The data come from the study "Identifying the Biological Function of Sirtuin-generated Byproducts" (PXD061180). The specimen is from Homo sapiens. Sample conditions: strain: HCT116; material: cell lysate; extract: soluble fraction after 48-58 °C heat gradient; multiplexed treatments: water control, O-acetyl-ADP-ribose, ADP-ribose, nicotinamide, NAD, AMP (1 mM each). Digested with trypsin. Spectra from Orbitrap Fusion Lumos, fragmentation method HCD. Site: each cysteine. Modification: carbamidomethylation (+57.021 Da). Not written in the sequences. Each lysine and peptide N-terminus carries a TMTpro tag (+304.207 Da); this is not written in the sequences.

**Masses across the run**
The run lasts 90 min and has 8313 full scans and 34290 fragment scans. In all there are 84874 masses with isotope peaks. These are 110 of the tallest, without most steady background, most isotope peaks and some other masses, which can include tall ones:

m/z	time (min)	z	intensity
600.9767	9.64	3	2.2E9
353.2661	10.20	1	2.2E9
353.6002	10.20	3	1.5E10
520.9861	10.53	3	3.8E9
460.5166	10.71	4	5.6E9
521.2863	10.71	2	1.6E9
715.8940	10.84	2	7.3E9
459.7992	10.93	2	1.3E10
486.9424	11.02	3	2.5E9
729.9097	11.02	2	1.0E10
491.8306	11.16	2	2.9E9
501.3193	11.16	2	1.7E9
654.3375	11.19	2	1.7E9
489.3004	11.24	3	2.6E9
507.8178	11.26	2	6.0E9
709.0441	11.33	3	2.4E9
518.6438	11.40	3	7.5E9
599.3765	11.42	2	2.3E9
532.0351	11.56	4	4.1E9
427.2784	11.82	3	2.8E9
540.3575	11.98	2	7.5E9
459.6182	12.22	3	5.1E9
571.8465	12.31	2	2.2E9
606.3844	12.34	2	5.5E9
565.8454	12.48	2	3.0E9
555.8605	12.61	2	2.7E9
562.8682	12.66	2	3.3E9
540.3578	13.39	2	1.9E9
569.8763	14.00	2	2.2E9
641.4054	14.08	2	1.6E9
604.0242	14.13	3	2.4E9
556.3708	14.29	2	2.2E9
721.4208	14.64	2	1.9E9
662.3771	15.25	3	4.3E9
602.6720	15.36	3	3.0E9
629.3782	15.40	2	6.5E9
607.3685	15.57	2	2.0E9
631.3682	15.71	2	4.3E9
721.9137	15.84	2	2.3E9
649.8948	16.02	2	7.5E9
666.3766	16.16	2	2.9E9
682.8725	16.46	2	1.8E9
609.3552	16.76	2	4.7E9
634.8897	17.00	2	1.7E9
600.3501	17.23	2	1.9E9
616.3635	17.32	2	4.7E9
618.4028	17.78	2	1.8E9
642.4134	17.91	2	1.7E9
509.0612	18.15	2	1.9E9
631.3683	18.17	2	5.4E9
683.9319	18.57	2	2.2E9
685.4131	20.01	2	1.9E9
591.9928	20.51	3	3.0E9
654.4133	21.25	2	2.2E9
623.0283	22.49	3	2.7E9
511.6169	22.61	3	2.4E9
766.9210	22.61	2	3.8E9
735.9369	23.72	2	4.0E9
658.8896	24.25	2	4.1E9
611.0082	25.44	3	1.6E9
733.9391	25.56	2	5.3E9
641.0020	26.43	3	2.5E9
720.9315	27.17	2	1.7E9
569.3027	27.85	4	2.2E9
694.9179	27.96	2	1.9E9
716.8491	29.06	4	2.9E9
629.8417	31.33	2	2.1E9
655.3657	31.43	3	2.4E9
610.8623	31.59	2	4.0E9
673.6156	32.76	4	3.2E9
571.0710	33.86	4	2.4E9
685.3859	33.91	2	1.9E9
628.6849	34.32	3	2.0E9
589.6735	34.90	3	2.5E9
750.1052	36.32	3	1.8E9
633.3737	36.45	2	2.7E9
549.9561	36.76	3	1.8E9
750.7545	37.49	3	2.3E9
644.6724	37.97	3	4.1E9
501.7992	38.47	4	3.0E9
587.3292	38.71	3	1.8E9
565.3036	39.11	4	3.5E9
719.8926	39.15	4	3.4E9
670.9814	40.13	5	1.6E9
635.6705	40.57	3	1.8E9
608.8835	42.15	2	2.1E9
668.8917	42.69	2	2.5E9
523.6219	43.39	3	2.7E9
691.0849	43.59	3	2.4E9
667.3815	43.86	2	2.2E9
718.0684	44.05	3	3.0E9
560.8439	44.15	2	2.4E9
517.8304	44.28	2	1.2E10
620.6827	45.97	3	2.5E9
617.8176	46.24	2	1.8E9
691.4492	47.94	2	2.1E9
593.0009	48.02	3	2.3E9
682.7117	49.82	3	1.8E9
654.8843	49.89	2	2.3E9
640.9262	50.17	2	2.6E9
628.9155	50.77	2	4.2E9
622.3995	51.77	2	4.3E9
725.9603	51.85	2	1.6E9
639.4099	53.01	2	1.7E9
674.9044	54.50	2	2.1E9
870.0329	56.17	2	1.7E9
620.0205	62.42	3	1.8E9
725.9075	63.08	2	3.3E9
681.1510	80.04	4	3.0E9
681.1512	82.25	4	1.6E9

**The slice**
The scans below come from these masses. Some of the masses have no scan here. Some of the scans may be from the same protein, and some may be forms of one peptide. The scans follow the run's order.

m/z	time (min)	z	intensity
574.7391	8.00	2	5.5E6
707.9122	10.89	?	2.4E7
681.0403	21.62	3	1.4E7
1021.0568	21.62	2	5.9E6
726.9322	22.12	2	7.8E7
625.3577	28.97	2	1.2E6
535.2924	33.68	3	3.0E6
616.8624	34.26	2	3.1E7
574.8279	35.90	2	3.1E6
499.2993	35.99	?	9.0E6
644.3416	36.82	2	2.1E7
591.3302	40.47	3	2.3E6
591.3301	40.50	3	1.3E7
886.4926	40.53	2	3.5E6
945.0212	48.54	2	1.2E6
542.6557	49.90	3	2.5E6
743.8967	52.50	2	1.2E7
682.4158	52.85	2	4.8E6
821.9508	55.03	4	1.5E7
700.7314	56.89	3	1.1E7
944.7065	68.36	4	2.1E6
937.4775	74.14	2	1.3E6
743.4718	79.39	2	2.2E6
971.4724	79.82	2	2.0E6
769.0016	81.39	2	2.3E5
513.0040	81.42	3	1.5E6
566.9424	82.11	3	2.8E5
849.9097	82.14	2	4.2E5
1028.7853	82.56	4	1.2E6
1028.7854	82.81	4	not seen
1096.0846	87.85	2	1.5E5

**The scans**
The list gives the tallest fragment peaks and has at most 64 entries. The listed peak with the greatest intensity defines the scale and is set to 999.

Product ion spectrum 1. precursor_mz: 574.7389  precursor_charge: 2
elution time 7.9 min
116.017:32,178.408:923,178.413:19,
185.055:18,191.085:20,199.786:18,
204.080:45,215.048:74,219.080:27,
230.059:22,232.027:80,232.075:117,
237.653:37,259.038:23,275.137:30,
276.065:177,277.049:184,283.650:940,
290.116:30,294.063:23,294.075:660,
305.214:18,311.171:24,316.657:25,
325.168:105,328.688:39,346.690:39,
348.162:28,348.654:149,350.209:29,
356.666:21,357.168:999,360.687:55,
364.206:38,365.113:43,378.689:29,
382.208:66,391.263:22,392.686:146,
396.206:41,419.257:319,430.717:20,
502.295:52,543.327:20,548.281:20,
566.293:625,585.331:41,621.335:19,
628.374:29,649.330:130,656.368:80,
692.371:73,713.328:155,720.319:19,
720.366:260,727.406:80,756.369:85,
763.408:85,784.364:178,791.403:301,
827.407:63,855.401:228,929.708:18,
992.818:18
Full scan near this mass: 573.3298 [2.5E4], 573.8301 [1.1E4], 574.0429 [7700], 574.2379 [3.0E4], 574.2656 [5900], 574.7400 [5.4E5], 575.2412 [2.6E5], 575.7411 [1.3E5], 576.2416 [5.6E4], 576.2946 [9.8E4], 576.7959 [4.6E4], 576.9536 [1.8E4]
Annotated peaks: no assignments
Putative peptide: not identified

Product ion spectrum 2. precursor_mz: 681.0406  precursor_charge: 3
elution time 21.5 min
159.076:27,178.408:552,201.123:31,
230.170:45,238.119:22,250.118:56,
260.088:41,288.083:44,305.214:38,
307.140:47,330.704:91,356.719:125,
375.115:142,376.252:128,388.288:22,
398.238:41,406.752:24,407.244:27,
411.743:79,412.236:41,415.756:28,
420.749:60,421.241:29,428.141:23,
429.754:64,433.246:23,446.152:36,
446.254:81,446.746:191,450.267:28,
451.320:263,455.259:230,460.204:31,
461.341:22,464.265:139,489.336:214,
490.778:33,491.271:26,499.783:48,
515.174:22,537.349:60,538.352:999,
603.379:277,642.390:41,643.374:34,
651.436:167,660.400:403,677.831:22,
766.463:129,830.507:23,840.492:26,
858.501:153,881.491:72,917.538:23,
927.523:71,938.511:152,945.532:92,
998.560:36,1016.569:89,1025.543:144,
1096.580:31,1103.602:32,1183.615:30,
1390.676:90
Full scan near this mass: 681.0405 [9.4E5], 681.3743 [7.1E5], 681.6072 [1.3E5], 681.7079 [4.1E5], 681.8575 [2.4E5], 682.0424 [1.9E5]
Annotated peaks:
y2+	538.352
b4+	660.400
b3+	603.379
y1+	451.320
b2+	489.336
y3+	651.436
b6+	858.501
y6+	938.511
y7+	1025.543
internal SGDD	375.115
y4+	766.463
b1+	376.252
b7+	945.532
b12+	1390.676
b8+	1016.569
y5+	881.491
b7-H2O+	927.523
internal GDD	288.083
b4-H2O+	642.390
internal SGD	260.088
tag ion	305.214
b8-H2O+	998.560
b4-NH3+	643.374
b9+	1103.602
y8+	1096.580
internal IS	201.123
y9+	1183.615
internal SA	159.076
b6-H2O+	840.492
a6+	830.507
a7+	917.538
a2+	461.341
Putative peptide: AINGPTSASGDDISK
Certainty: confident, 99%
Protein: RNA-binding protein FXR1 (FXR1, P51114)

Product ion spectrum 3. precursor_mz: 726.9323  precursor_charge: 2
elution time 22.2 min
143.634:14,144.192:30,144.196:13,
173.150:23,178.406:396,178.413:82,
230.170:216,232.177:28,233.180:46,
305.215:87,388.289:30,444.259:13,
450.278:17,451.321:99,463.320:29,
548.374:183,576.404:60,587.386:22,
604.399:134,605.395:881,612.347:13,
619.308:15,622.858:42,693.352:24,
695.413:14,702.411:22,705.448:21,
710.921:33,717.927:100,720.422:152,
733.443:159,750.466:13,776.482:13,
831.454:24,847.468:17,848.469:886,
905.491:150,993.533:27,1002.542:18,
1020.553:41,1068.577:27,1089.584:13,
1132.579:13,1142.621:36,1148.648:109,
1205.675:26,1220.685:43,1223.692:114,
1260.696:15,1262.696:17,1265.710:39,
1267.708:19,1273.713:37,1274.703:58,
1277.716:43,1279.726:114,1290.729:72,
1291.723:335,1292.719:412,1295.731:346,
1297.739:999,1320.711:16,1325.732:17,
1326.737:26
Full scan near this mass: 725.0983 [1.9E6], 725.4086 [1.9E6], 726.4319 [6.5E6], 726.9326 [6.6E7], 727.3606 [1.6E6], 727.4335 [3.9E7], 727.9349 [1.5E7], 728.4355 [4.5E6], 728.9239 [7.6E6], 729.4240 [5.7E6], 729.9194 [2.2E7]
Annotated peaks: no assignments
Putative peptide: unassigned

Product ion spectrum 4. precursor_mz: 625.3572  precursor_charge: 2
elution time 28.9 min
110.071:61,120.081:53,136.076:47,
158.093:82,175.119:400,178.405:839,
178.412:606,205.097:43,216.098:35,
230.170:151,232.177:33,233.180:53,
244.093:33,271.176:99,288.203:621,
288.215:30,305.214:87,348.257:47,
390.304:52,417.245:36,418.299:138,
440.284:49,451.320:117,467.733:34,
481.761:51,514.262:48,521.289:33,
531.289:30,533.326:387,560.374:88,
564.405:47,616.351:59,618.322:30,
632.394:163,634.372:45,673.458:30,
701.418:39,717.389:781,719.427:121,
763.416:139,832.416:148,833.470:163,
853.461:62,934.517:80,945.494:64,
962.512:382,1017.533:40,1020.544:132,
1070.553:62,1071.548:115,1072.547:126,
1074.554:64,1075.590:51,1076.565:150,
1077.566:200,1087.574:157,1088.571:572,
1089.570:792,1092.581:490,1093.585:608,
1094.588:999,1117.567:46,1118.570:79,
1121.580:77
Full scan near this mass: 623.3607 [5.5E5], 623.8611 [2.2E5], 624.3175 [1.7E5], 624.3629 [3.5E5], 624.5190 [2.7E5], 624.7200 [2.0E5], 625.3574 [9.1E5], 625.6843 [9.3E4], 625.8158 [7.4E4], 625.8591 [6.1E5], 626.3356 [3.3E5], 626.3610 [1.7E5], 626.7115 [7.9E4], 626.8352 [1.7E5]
Annotated peaks:
y6+	717.389
y2+	288.203
y1+	175.119
b2+	533.326
b6+	962.512
b3+	632.394
b5+	833.470
y7+	832.416
b1+	418.299
b4+	719.427
y2-NH3+	271.176
tag ion	305.214
y1-NH3+	158.093
a6+	934.517
precursor-H2O++	616.351
a1+	390.304
b7+	1075.590
y4-NH3+	514.262
b4-H2O+	701.418
y3+	417.245
y5+	618.322
y4+	531.289
Putative peptide: LDVSNELR
Certainty: confident, 99%
Protein: Retinoblastoma-like protein 1 (RBL1, P28749)

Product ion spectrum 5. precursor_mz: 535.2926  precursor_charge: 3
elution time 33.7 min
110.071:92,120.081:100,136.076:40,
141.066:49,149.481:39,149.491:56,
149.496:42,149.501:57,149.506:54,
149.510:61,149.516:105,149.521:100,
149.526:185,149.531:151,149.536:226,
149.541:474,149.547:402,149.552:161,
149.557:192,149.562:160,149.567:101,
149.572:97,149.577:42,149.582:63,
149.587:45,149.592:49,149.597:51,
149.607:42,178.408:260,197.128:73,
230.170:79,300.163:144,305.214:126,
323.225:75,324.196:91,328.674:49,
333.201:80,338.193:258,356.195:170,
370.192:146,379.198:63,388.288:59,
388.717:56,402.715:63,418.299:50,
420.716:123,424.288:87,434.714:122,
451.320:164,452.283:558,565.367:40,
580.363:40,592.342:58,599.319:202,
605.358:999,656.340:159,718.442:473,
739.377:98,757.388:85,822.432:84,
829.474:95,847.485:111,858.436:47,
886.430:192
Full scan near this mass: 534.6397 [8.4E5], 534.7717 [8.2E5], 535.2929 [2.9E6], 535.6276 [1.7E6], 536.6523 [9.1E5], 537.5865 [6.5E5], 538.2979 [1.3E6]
Annotated peaks:
y3+	605.358
b1+	452.283
y4+	718.442
b2+	599.319
b5+	886.430
y1+	451.320
b3+	656.340
tag ion	305.214
y5+	847.485
imm F	120.081
b4-H2O+	739.377
y5-H2O+	829.474
a1+	424.288
b4+	757.388
b5-CH4SO+	822.432
b3-CH4SO+	592.342
a5+	858.436
Putative peptide: FM(+15.99)GTELN(-17.03)GK
Certainty: likely, 75%
Protein: D-3-phosphoglycerate dehydrogenase (PHGDH, O43175), if the peptide is right

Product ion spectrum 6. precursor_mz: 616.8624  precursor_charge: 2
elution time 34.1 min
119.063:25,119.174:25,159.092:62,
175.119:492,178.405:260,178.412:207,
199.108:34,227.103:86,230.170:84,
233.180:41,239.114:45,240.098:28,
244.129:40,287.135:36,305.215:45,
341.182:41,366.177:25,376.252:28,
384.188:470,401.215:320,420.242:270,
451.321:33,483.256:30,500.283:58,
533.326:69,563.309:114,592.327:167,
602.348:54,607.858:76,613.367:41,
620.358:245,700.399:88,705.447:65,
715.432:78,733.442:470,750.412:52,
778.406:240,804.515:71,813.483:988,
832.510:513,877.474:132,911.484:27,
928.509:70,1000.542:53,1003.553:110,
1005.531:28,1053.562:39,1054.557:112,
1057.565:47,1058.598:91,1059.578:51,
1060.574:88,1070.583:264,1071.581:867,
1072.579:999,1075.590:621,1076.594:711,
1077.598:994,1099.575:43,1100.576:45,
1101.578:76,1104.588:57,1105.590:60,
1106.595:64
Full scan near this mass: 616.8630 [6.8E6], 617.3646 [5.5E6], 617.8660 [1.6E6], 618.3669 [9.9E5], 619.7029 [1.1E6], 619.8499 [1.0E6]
Annotated peaks:
y7+	813.483
b5+	832.510
y1+	175.119
y3-NH3+	384.188
b4+	733.442
y3+	401.215
b1+	420.242
b3+	620.358
b7+	1058.598
y6+	700.399
b4-H2O+	715.432
precursor-H2O++	607.858
a5+	804.515
b2+	533.326
a4+	705.447
y4+	500.283
b3-H2O+	602.348
tag ion	305.215
y5+	613.367
y2-NH3+	287.135
y4-NH3+	483.256
Putative peptide: DLSLVPER
Certainty: confident, 99%
Protein: Tubulin-specific chaperone C (TBCC, Q15814)

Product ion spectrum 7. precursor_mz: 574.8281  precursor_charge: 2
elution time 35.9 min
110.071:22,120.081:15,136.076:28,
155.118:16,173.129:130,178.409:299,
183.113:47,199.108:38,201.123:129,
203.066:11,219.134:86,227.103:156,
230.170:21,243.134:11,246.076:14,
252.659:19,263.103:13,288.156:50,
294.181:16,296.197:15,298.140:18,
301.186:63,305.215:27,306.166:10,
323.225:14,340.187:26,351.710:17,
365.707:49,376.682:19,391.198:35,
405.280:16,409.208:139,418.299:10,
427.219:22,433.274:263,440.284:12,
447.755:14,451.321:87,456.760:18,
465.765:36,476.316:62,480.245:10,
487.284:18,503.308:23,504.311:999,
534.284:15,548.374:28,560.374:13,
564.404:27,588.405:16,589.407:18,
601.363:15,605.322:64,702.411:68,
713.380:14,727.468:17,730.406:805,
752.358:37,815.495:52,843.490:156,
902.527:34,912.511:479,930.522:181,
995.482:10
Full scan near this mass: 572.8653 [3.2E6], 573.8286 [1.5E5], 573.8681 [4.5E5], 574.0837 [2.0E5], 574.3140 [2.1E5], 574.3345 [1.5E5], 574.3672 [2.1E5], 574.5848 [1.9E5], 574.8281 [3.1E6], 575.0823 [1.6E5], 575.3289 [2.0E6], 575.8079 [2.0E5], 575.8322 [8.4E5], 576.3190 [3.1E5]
Annotated peaks:
b2+	504.311
b4+	730.406
b6-H2O+	912.511
b1+	433.274
b6+	930.522
internal PE	227.103
b5+	843.490
y2-H2O+	201.123
y2+	219.134
a4+	702.411
a2+	476.316
a5+	815.495
y3-H2O+	288.156
internal PE-CO	199.108
a6+	902.527
tag ion	305.215
internal PEL	340.187
internal PELS	427.219
internal APE	298.140
b2-NH3+	487.284
a1+	405.280
b3+	601.363
b4-NH3+	713.380
internal EL	243.134
y3+	306.166
Putative peptide: QAPELSLS
Certainty: confident, 99%
Protein: DNA fragmentation factor subunit alpha (DFFA, O00273)

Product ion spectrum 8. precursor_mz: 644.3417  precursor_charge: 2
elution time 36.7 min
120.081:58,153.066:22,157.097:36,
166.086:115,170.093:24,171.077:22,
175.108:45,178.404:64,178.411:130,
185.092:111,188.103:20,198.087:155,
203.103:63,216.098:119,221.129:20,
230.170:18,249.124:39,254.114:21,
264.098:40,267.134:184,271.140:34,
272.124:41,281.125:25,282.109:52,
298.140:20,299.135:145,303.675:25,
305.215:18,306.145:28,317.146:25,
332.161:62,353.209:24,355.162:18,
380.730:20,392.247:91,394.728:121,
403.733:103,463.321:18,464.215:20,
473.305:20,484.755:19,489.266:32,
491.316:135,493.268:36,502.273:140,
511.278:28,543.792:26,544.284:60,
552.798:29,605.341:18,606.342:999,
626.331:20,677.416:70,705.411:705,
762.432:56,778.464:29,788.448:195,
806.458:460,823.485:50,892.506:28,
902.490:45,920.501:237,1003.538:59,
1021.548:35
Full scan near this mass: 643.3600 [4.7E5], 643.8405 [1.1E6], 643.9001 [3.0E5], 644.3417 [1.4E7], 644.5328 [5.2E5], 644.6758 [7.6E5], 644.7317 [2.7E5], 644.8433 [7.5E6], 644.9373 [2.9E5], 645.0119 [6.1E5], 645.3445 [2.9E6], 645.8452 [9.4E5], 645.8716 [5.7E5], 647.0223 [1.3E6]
Annotated peaks:
b3+	606.342
b4+	705.411
b5+	806.458
b6+	920.501
b5-H2O+	788.448
y2+	267.134
internal TN-H2O	198.087
internal TNT-H2O	299.135
b2+	491.316
internal TN	216.098
y1+	166.086
internal TT-H2O	185.092
b1+	392.247
a4+	677.416
internal TT	203.103
b7-H2O+	1003.538
imm F	120.081
internal TT-CO	175.108
b6-H2O+	902.490
y2-H2O+	249.124
b7+	1021.548
a5+	778.464
a6+	892.506
internal TNT	317.146
internal TN-CO	188.103
y4-H2O+	464.215
b2-H2O+	473.305
a2+	463.321
tag ion	305.215
Putative peptide: SVDVTNTTF
Certainty: confident, 99%
Protein: Coatomer subunit epsilon (COPE, O14579)

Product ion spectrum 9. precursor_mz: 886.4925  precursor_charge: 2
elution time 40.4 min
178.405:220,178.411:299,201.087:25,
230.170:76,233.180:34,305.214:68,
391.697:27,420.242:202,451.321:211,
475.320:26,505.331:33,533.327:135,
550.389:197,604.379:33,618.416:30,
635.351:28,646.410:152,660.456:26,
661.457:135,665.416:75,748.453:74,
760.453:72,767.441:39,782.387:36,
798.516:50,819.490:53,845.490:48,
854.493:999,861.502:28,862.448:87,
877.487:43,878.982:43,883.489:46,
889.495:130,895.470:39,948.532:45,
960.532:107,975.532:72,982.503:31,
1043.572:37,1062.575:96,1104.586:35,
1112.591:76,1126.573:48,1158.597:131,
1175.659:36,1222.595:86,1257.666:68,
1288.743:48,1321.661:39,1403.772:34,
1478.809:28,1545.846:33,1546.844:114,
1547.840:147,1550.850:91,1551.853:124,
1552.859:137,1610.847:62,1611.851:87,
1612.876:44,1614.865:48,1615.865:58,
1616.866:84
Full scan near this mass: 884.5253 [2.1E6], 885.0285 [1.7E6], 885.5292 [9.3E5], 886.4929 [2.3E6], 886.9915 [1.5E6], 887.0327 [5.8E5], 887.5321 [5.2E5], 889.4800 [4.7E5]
Annotated peaks:
precursor-CH4SO++	854.493
y1+	451.321
b1+	420.242
y2+	550.389
b3+	646.410
b2+	533.327
b8-CH4SO+	1158.597
b5+	889.495
b6+	960.532
y7-CH4SO+	1062.575
b8+	1222.595
y3+	665.416
y4-CH4SO+	748.453
b4+	760.453
b9-CH4SO+	1257.666
tag ion	305.214
y5-CH4SO+	819.490
y7+	1126.573
y9-CH4SO+	1288.743
y5+	883.489
y6-CH4SO+	948.532
precursor-H2O++	877.487
b9+	1321.661
b7-CH4SO+	1043.572
y8-CH4SO+	1175.659
a2+	505.331
a3+	618.416
a5+	861.502
Putative peptide: DLINEAM(+15.99)DVK
Certainty: confident, 99%
Protein: Serine/threonine-protein kinase 4 (STK4, Q13043)

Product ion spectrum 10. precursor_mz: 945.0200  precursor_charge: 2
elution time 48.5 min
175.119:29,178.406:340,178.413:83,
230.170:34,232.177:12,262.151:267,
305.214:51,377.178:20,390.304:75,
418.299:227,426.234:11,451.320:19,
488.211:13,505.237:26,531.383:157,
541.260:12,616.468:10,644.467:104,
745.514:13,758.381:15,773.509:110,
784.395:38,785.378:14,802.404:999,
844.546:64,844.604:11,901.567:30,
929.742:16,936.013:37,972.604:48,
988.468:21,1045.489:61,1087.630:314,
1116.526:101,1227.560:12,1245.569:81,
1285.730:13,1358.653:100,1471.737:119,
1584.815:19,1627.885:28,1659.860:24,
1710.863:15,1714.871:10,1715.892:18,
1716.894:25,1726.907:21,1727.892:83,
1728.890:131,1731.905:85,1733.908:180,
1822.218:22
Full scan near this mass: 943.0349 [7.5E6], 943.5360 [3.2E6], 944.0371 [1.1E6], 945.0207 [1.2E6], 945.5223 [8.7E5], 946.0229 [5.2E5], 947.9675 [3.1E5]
Annotated peaks:
y7+	802.404
b8+	1087.630
y2+	262.151
b1+	418.299
b2+	531.383
y14+	1471.737
b4+	773.509
b3+	644.467
y11+	1116.526
y13+	1358.653
y12+	1245.569
a1+	390.304
b5+	844.546
y10+	1045.489
tag ion	305.214
b7+	972.604
y7-H2O+	784.395
precursor-H2O++	936.013
b6+	901.567
y1+	175.119
b13+	1627.885
y4+	505.237
y9+	988.468
y3+	377.178
y7-NH3+	785.378
a4+	745.514
b10+	1285.730
y4-NH3+	488.211
internal PTVQD	541.260
y12-H2O+	1227.560
internal PTVQ	426.234
a3+	616.468
Putative peptide: LLLEAGADPTVQDSR
Certainty: confident, 99%
Protein: tRNA endonuclease ANKZF1 (ANKZF1, Q9H8Y5)

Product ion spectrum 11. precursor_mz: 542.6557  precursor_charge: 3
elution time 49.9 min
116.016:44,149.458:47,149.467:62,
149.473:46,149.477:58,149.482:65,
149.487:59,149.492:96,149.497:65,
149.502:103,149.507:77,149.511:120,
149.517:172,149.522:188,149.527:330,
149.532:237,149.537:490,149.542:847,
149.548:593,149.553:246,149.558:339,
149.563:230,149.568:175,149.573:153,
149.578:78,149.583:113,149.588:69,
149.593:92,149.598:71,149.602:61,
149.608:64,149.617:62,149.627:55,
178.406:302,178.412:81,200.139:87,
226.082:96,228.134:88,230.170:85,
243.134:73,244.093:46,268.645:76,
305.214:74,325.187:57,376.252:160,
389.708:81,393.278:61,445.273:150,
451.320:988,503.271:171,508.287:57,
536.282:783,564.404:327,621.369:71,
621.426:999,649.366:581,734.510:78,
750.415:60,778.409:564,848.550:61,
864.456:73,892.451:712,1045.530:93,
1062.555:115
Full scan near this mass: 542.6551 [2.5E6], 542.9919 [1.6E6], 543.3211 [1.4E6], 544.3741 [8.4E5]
Annotated peaks:
y3+	621.426
y1+	451.320
b2+	536.282
b5+	892.451
b3+	649.366
b4+	778.409
y2+	564.404
b1+	376.252
b7+	1062.555
internal EN-H2O	226.082
b7-NH3+	1045.530
internal NL	228.134
internal NL-CO	200.139
y4+	734.510
tag ion	305.214
internal LE	243.134
a5+	864.456
a3+	621.369
y5+	848.550
a4+	750.415
a2+	508.287
internal EN	244.093
Putative peptide: ACLENLGLK
Certainty: confident, 99%
Protein: Serpin B5 (SERPINB5, P36952)

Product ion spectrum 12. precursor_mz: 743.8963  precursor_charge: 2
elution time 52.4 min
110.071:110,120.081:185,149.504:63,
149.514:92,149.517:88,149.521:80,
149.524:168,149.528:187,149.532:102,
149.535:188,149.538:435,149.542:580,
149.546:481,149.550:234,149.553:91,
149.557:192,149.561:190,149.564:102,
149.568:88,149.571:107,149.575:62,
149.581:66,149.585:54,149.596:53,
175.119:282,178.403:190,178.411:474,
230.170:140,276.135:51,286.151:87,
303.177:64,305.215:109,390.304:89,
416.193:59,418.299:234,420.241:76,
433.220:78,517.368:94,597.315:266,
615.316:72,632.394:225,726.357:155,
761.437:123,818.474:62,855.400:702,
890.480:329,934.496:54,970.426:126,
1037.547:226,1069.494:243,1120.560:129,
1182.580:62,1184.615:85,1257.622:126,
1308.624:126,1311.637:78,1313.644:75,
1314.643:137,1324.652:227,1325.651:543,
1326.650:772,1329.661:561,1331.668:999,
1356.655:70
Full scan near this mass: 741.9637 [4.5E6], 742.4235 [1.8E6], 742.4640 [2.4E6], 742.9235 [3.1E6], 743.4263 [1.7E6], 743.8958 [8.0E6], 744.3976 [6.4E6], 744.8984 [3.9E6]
Annotated peaks:
y6+	855.400
b5+	890.480
y1+	175.119
y4+	597.315
y8+	1069.494
b1+	418.299
b6+	1037.547
b3+	632.394
imm F	120.081
y5+	726.357
y7+	970.426
b4+	761.437
tag ion	305.215
b2+	517.368
a1+	390.304
y2-NH3+	286.151
b7+	1184.615
y3-NH3+	433.220
y2+	303.177
Putative peptide: LVDEEFFQR
Certainty: confident, 99%
Protein: Microtubule-associated protein 1S (MAP1S, Q66K74)

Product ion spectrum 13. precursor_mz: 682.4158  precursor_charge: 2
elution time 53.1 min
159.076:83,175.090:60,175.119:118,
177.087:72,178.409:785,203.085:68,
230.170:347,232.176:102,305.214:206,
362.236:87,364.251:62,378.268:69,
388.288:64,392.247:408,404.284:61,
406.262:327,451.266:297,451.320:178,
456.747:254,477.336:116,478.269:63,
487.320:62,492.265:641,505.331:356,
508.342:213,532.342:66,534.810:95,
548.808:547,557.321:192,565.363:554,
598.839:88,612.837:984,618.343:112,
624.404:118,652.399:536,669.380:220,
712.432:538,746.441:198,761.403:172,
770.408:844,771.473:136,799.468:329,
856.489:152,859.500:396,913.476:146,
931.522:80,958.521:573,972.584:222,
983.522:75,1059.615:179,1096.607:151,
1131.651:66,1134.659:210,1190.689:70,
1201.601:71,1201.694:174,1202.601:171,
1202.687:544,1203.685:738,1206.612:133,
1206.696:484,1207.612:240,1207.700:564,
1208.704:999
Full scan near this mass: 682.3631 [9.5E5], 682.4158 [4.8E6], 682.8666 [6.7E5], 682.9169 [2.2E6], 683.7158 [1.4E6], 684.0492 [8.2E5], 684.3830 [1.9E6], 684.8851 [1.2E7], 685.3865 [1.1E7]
Annotated peaks:
y3+	565.363
y4+	712.432
b3+	652.399
b1+	392.247
y5+	859.500
b2+	505.331
b4+	799.468
y6+	972.584
y2+	508.342
tag ion	305.214
y1+	451.320
b5+	856.489
a4+	771.473
a3+	624.404
a2+	477.336
a1+	364.251
b2-H2O+	487.320
Putative peptide: SLFFGGK
Certainty: confident, 99%
Protein: tRNA endonuclease ANKZF1 (ANKZF1, Q9H8Y5)

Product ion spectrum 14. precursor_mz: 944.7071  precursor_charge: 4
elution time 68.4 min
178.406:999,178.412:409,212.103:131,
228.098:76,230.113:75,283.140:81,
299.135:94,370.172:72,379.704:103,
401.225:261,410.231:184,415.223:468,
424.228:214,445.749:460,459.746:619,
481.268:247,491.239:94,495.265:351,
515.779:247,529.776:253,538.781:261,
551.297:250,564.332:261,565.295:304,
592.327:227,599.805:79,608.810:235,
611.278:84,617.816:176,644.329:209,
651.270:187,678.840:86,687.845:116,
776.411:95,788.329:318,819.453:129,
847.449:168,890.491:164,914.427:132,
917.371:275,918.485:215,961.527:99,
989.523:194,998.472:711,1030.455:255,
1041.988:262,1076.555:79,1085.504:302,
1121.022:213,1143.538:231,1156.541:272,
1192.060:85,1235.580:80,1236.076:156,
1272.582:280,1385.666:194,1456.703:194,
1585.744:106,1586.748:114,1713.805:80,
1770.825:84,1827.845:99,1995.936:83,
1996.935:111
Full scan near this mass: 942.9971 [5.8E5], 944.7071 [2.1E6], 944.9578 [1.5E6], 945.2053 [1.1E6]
Annotated peaks: no assignments
Putative peptide: unidentified

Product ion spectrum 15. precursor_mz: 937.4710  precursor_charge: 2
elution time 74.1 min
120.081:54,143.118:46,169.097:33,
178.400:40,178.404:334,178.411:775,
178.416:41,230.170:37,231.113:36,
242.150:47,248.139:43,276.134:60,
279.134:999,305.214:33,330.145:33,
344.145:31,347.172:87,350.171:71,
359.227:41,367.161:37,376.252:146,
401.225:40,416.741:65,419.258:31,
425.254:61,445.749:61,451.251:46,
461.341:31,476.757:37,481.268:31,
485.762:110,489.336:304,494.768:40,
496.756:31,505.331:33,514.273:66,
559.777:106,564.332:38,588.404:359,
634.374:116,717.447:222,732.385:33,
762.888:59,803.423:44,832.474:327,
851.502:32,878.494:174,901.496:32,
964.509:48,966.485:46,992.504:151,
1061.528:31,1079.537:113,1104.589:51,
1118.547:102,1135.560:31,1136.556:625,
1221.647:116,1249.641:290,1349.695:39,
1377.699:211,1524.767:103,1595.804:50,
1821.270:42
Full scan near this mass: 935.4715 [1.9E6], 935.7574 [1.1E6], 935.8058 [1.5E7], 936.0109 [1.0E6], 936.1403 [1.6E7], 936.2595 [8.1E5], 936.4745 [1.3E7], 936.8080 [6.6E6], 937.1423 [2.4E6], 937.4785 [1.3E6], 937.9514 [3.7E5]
Annotated peaks:
y2+	279.134
b8+	1136.556
b3+	588.404
b5+	832.474
b2+	489.336
b9+	1249.641
b4+	717.447
b10+	1377.699
b6+	992.504
b1+	376.252
a9+	1221.647
b7+	1079.537
b11+	1524.767
b8-H2O+	1118.547
internal QFA	347.172
y3+	350.171
internal QF	276.134
imm F	120.081
b12+	1595.804
a6+	964.509
internal IQ	242.150
internal QF-CO	248.139
tag ion	305.214
internal AP	169.097
a2+	461.341
b7-H2O+	1061.528
internal VED	344.145
Putative peptide: AIVEDCSGIQFAPY
Certainty: confident, 99%
Protein: Tubulin-specific chaperone C (TBCC, Q15814)

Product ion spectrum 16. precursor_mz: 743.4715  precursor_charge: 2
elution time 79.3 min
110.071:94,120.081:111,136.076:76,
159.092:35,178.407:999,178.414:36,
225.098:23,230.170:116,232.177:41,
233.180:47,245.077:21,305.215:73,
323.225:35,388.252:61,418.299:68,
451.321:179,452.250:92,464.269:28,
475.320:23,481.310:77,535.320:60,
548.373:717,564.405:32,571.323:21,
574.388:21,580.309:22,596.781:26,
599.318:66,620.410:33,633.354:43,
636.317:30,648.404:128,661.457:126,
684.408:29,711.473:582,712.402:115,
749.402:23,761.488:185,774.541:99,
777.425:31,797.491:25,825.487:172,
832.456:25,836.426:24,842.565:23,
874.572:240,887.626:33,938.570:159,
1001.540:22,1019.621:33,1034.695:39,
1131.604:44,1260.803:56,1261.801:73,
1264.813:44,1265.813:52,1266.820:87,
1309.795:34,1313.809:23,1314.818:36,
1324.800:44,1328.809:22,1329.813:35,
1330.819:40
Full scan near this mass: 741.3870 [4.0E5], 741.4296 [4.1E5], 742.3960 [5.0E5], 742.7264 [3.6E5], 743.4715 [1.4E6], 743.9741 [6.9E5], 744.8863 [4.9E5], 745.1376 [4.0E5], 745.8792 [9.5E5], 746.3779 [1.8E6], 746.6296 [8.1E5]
Annotated peaks:
y2+	548.373
precursor-CH4SO++	711.473
b5-CH4SO+	874.572
b4-CH4SO+	761.488
y1+	451.321
b4+	825.487
b5+	938.570
b3-CH4SO+	648.404
y3+	661.457
b3+	712.402
imm F	120.081
y4+	774.541
b1+	452.250
tag ion	305.215
b2+	599.318
b2-CH4SO+	535.320
y6+	1034.695
y5+	887.626
a3+	684.408
a4+	797.491
a2+	571.323
Putative peptide: M(+15.99)FILLPK
Certainty: confident, 99%
Protein: Serpin B5 (SERPINB5, P36952)

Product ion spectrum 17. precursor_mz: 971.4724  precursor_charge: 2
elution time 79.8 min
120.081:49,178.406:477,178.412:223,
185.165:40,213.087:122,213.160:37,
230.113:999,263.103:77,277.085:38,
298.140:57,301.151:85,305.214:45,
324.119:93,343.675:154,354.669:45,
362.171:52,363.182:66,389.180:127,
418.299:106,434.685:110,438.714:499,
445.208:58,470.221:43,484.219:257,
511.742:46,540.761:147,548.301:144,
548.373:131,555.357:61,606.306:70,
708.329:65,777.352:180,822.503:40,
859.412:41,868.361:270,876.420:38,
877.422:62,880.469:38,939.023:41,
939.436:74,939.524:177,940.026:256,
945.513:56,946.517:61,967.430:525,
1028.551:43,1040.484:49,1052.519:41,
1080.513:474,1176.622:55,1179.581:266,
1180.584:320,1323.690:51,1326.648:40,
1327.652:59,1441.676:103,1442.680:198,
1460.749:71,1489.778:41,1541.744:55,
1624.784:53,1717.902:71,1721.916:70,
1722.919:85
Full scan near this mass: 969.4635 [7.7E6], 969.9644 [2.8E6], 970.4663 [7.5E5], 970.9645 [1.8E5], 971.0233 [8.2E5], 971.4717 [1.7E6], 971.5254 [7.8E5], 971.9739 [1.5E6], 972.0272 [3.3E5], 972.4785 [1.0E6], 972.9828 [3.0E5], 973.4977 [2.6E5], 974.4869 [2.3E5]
Annotated peaks:
y2+	230.113
b6+	967.430
b7+	1080.513
b8+ isotope	1180.584
b5+	868.361
b8+	1179.581
b3+	548.301
y2-NH3+	213.087
b10+	1441.676
y3+	301.151
a6+	939.436
b4+	708.329
b9+ isotope	1327.652
internal VFD	362.171
imm F	120.081
tag ion	305.214
a7+	1052.519
b9+	1326.648
Putative peptide: GADCCVLVFDVTAPN
Certainty: confident, 99%
Protein: Ras-related protein Rab-7a (RAB7A, P51149)

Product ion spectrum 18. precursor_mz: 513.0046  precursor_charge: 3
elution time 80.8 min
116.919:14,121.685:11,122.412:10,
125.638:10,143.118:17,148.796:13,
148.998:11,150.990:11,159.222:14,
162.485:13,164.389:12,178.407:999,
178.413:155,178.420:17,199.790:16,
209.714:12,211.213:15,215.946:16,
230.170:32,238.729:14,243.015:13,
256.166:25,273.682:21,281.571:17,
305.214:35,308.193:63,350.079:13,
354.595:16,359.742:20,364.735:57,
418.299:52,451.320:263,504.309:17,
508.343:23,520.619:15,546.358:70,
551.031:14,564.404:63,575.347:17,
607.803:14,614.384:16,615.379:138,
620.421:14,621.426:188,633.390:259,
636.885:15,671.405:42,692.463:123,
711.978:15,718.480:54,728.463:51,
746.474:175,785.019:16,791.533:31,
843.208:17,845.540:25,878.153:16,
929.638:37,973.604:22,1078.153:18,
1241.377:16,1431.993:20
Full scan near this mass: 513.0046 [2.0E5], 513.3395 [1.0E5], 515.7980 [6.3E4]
Annotated peaks:
y1+	451.320
b3+	633.390
y3+	621.426
b4+	746.474
b3-H2O+	615.379
y4+	692.463
b2+	546.358
y2+	564.404
a4+	718.480
b1+	418.299
b4-H2O+	728.463
tag ion	305.214
y5+	791.533
b5+	845.540
b7+	973.604
Putative peptide: LQSIVAGLK
Certainty: confident, 99%
Protein: Retinoblastoma-like protein 1 (RBL1, P28749)

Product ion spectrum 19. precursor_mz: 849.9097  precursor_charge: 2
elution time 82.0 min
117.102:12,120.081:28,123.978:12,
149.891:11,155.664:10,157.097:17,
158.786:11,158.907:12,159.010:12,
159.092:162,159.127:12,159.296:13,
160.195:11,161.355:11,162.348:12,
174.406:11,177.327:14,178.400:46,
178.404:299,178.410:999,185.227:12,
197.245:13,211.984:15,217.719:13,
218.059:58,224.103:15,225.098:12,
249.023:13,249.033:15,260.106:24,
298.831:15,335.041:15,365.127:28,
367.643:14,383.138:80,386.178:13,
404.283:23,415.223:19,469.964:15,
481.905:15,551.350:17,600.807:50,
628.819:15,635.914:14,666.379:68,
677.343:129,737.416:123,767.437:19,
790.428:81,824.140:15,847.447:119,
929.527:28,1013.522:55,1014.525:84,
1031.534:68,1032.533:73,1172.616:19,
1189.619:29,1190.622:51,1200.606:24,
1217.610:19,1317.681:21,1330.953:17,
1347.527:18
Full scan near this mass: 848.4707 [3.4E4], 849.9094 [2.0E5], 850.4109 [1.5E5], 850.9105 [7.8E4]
Annotated peaks:
imm W	159.092
b4+	677.343
b6+	847.447
b5+	790.428
y3+	383.138
b8+ isotope	1032.533
b8+	1031.534
b8-H2O+	1013.522
a9+	1189.619
y3-H2O+	365.127
imm F	120.081
b9+	1217.610
Putative peptide: AEGDLGPSWVCGF
Certainty: confident, 99%
Protein: Tubulin-specific chaperone C (TBCC, Q15814)

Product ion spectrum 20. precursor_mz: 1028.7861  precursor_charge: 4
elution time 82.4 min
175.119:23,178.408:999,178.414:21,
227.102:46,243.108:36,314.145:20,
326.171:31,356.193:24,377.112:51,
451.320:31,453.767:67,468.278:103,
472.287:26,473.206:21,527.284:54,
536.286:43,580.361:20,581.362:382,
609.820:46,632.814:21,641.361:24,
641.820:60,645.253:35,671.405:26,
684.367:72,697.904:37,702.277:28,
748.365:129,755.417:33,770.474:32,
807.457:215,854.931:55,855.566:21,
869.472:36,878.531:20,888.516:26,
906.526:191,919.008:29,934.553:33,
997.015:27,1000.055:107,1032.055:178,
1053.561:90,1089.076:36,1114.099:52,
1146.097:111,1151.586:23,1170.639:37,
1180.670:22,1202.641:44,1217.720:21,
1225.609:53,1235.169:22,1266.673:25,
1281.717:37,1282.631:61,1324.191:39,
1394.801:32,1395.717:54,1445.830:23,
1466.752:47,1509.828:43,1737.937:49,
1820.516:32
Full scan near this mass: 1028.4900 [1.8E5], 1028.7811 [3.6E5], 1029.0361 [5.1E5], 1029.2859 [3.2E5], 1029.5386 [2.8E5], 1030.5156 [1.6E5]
Annotated peaks:
b2+	581.362
b4+	807.457
b5+	906.526
y15++	1032.055
y6+	748.365
y17++	1146.097
y15-CH4SO++	1000.055
b1+	468.278
b6+	1053.561
y6-CH4SO+	684.367
b9+	1282.631
b10+	1395.717
b8+	1225.609
y17-CH4SO++	1114.099
internal M(+15.99)GDG	377.112
y12+	1737.937
b11+	1466.752
internal PE	227.102
y18++	1202.641
y10+	1509.828
y4+	536.286
y8+	1281.717
y9++	697.904
y18-CH4SO++	1170.639
internal NQ	243.108
y12++	869.472
y16++	1089.076
internal PEVM(+15.99)GD	645.253
y10++	755.417
y9+	1394.801
internal PEV	326.171
y13++	919.008
b5-H2O+	888.516
y4-CH4SO+	472.287
y19++	1266.673
internal NQI	356.193
y8++	641.361
y10-CH4SO+	1445.830
y1+	175.119
y7+	1180.670
y8-CH4SO+	1217.720
internal PEVM(+15.99)	473.206
internal ANQ	314.145
a5+	878.531
Putative peptide: YLPEVM(+15.99)GDGLANQINNPEVEVDITKPDM(+15.99)TIR
Certainty: confident, 99%
Protein: Glypican-1 (GPC1, P35052)

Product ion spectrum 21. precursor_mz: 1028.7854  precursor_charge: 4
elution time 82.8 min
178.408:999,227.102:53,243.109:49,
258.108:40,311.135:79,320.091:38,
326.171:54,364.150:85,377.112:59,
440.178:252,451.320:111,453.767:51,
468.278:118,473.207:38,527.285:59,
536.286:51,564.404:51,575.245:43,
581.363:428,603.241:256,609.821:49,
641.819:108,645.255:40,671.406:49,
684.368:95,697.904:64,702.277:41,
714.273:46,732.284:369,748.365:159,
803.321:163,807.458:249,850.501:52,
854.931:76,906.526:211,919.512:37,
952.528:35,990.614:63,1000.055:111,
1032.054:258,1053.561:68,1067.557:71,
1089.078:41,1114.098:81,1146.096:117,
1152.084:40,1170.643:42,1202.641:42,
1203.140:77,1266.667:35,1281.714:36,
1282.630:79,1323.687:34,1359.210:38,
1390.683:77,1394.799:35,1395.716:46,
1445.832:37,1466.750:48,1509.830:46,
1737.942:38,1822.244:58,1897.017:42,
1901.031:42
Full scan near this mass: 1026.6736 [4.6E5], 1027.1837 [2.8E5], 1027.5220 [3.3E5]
The same precursor as scan 20 and at about the same time. Shared peaks include that scan's y9++, y10+, y12+, y15++, y16++, y17++, y18++ and y19++.
Annotated peaks:
b2+	581.363
y15++	1032.054
b4+	807.458
b5+	906.526
y6+	748.365
b1+	468.278
y17++	1146.096
y15-CH4SO++	1000.055
y6-CH4SO+	684.368
y17-CH4SO++	1114.098
b9+	1282.630
y18++ isotope	1203.140
b6+	1053.561
y9++	697.904
internal M(+15.99)GDG	377.112
internal PEV	326.171
y4+	536.286
b11+	1466.750
y10+	1509.830
b10+	1395.716
y18++	1202.641
y18-CH4SO++	1170.643
y16++	1089.078
internal PEVM(+15.99)GD	645.255
internal M(+15.99)GD	320.091
internal PEVM(+15.99)	473.207
y12+	1737.942
y21++	1359.210
y10-CH4SO+	1445.832
y8+	1281.714
y19++	1266.667
y9+	1394.799
y20++	1323.687
Putative peptide: YLPEVM(+15.99)GDGLANQINNPEVEVDITKPDM(+15.99)TIR
Certainty: confident, 99%
Protein: Glypican-1 (GPC1, P35052)

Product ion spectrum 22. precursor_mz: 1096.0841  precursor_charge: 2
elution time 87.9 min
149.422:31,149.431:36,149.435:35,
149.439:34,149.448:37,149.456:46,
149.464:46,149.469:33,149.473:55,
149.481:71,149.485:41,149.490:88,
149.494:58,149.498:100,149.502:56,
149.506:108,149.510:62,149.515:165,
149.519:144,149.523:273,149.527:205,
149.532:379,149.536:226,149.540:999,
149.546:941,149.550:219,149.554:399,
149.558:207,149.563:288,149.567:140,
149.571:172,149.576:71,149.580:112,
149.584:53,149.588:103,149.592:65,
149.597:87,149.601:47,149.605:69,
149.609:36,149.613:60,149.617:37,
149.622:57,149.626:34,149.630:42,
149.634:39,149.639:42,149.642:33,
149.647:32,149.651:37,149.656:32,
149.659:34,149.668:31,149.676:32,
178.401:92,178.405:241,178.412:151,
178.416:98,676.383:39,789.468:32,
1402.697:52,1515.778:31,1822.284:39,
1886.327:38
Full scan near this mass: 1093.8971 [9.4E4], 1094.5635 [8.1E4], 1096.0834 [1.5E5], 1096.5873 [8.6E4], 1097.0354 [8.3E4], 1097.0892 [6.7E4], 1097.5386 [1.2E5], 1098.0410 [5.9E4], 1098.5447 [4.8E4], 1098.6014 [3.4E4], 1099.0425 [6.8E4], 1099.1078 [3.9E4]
Annotated peaks:
y12+	1402.697
b3+	676.383
b4+	789.468
y13+	1515.778
Putative peptide: EELIAELQDCEGLIVR
Certainty: possible, 60%
Protein: D-3-phosphoglycerate dehydrogenase (PHGDH, O43175), if the peptide is right

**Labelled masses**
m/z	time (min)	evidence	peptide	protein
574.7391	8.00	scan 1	unknown	-
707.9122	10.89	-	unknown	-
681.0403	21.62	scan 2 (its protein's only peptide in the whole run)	AINGPTSASGDDISK	FXR1 (rests on one peptide)
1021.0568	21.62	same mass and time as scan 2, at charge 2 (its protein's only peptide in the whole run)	AINGPTSASGDDISK	FXR1 (rests on one peptide)
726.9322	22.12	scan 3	unknown	-
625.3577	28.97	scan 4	LDVSNELR	RBL1
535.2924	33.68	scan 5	FM(+15.99)GTELN(-17.03)GK (uncertain)	PHGDH, if the peptide is right
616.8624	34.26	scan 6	DLSLVPER	TBCC
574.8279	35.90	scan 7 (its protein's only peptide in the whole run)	QAPELSLS	DFFA (rests on one peptide)
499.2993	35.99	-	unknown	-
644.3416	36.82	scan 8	SVDVTNTTF	COPE
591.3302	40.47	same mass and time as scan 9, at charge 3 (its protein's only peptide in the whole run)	DLINEAM(+15.99)DVK	STK4 (rests on one peptide)
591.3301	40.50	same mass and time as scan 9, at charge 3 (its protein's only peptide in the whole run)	DLINEAM(+15.99)DVK	STK4 (rests on one peptide)
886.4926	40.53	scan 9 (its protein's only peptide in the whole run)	DLINEAM(+15.99)DVK	STK4 (rests on one peptide)
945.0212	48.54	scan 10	LLLEAGADPTVQDSR	ANKZF1
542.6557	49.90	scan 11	ACLENLGLK	SERPINB5
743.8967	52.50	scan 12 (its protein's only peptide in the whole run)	LVDEEFFQR	MAP1S (rests on one peptide)
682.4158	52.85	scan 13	SLFFGGK	ANKZF1
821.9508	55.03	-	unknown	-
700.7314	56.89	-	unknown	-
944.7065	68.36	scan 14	unknown	-
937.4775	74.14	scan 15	AIVEDCSGIQFAPY	TBCC
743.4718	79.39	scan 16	M(+15.99)FILLPK	SERPINB5
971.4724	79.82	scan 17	GADCCVLVFDVTAPN	RAB7A
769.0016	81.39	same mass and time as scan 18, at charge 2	LQSIVAGLK	RBL1
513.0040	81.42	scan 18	LQSIVAGLK	RBL1
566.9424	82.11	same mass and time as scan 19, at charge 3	AEGDLGPSWVCGF	TBCC
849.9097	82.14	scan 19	AEGDLGPSWVCGF	TBCC
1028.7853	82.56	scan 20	YLPEVM(+15.99)GDGLANQINNPEVEVDITKPDM(+15.99)TIR	GPC1
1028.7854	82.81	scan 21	YLPEVM(+15.99)GDGLANQINNPEVEVDITKPDM(+15.99)TIR	GPC1
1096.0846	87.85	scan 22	EELIAELQDCEGLIVR (uncertain)	PHGDH, if the peptide is right

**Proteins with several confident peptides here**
- Scans 4 and 18: 2 peptides of Retinoblastoma-like protein 1 (RBL1, P28749). These scans cover residues 397-405 and 810-817 of its 1068 residues.
- Scans 6, 15 and 19: 3 peptides of Tubulin-specific chaperone C (TBCC, Q15814). These scans cover residues 21-28, 174-186 and 279-292 of its 346 residues.
- Scans 10 and 13: 2 peptides of tRNA endonuclease ANKZF1 (ANKZF1, Q9H8Y5). These scans cover residues 304-310 and 553-567 of its 726 residues.
- Scans 11 and 16: 2 peptides of Serpin B5 (SERPINB5, P36952). These scans cover residues 228-234 and 286-294 of its 375 residues.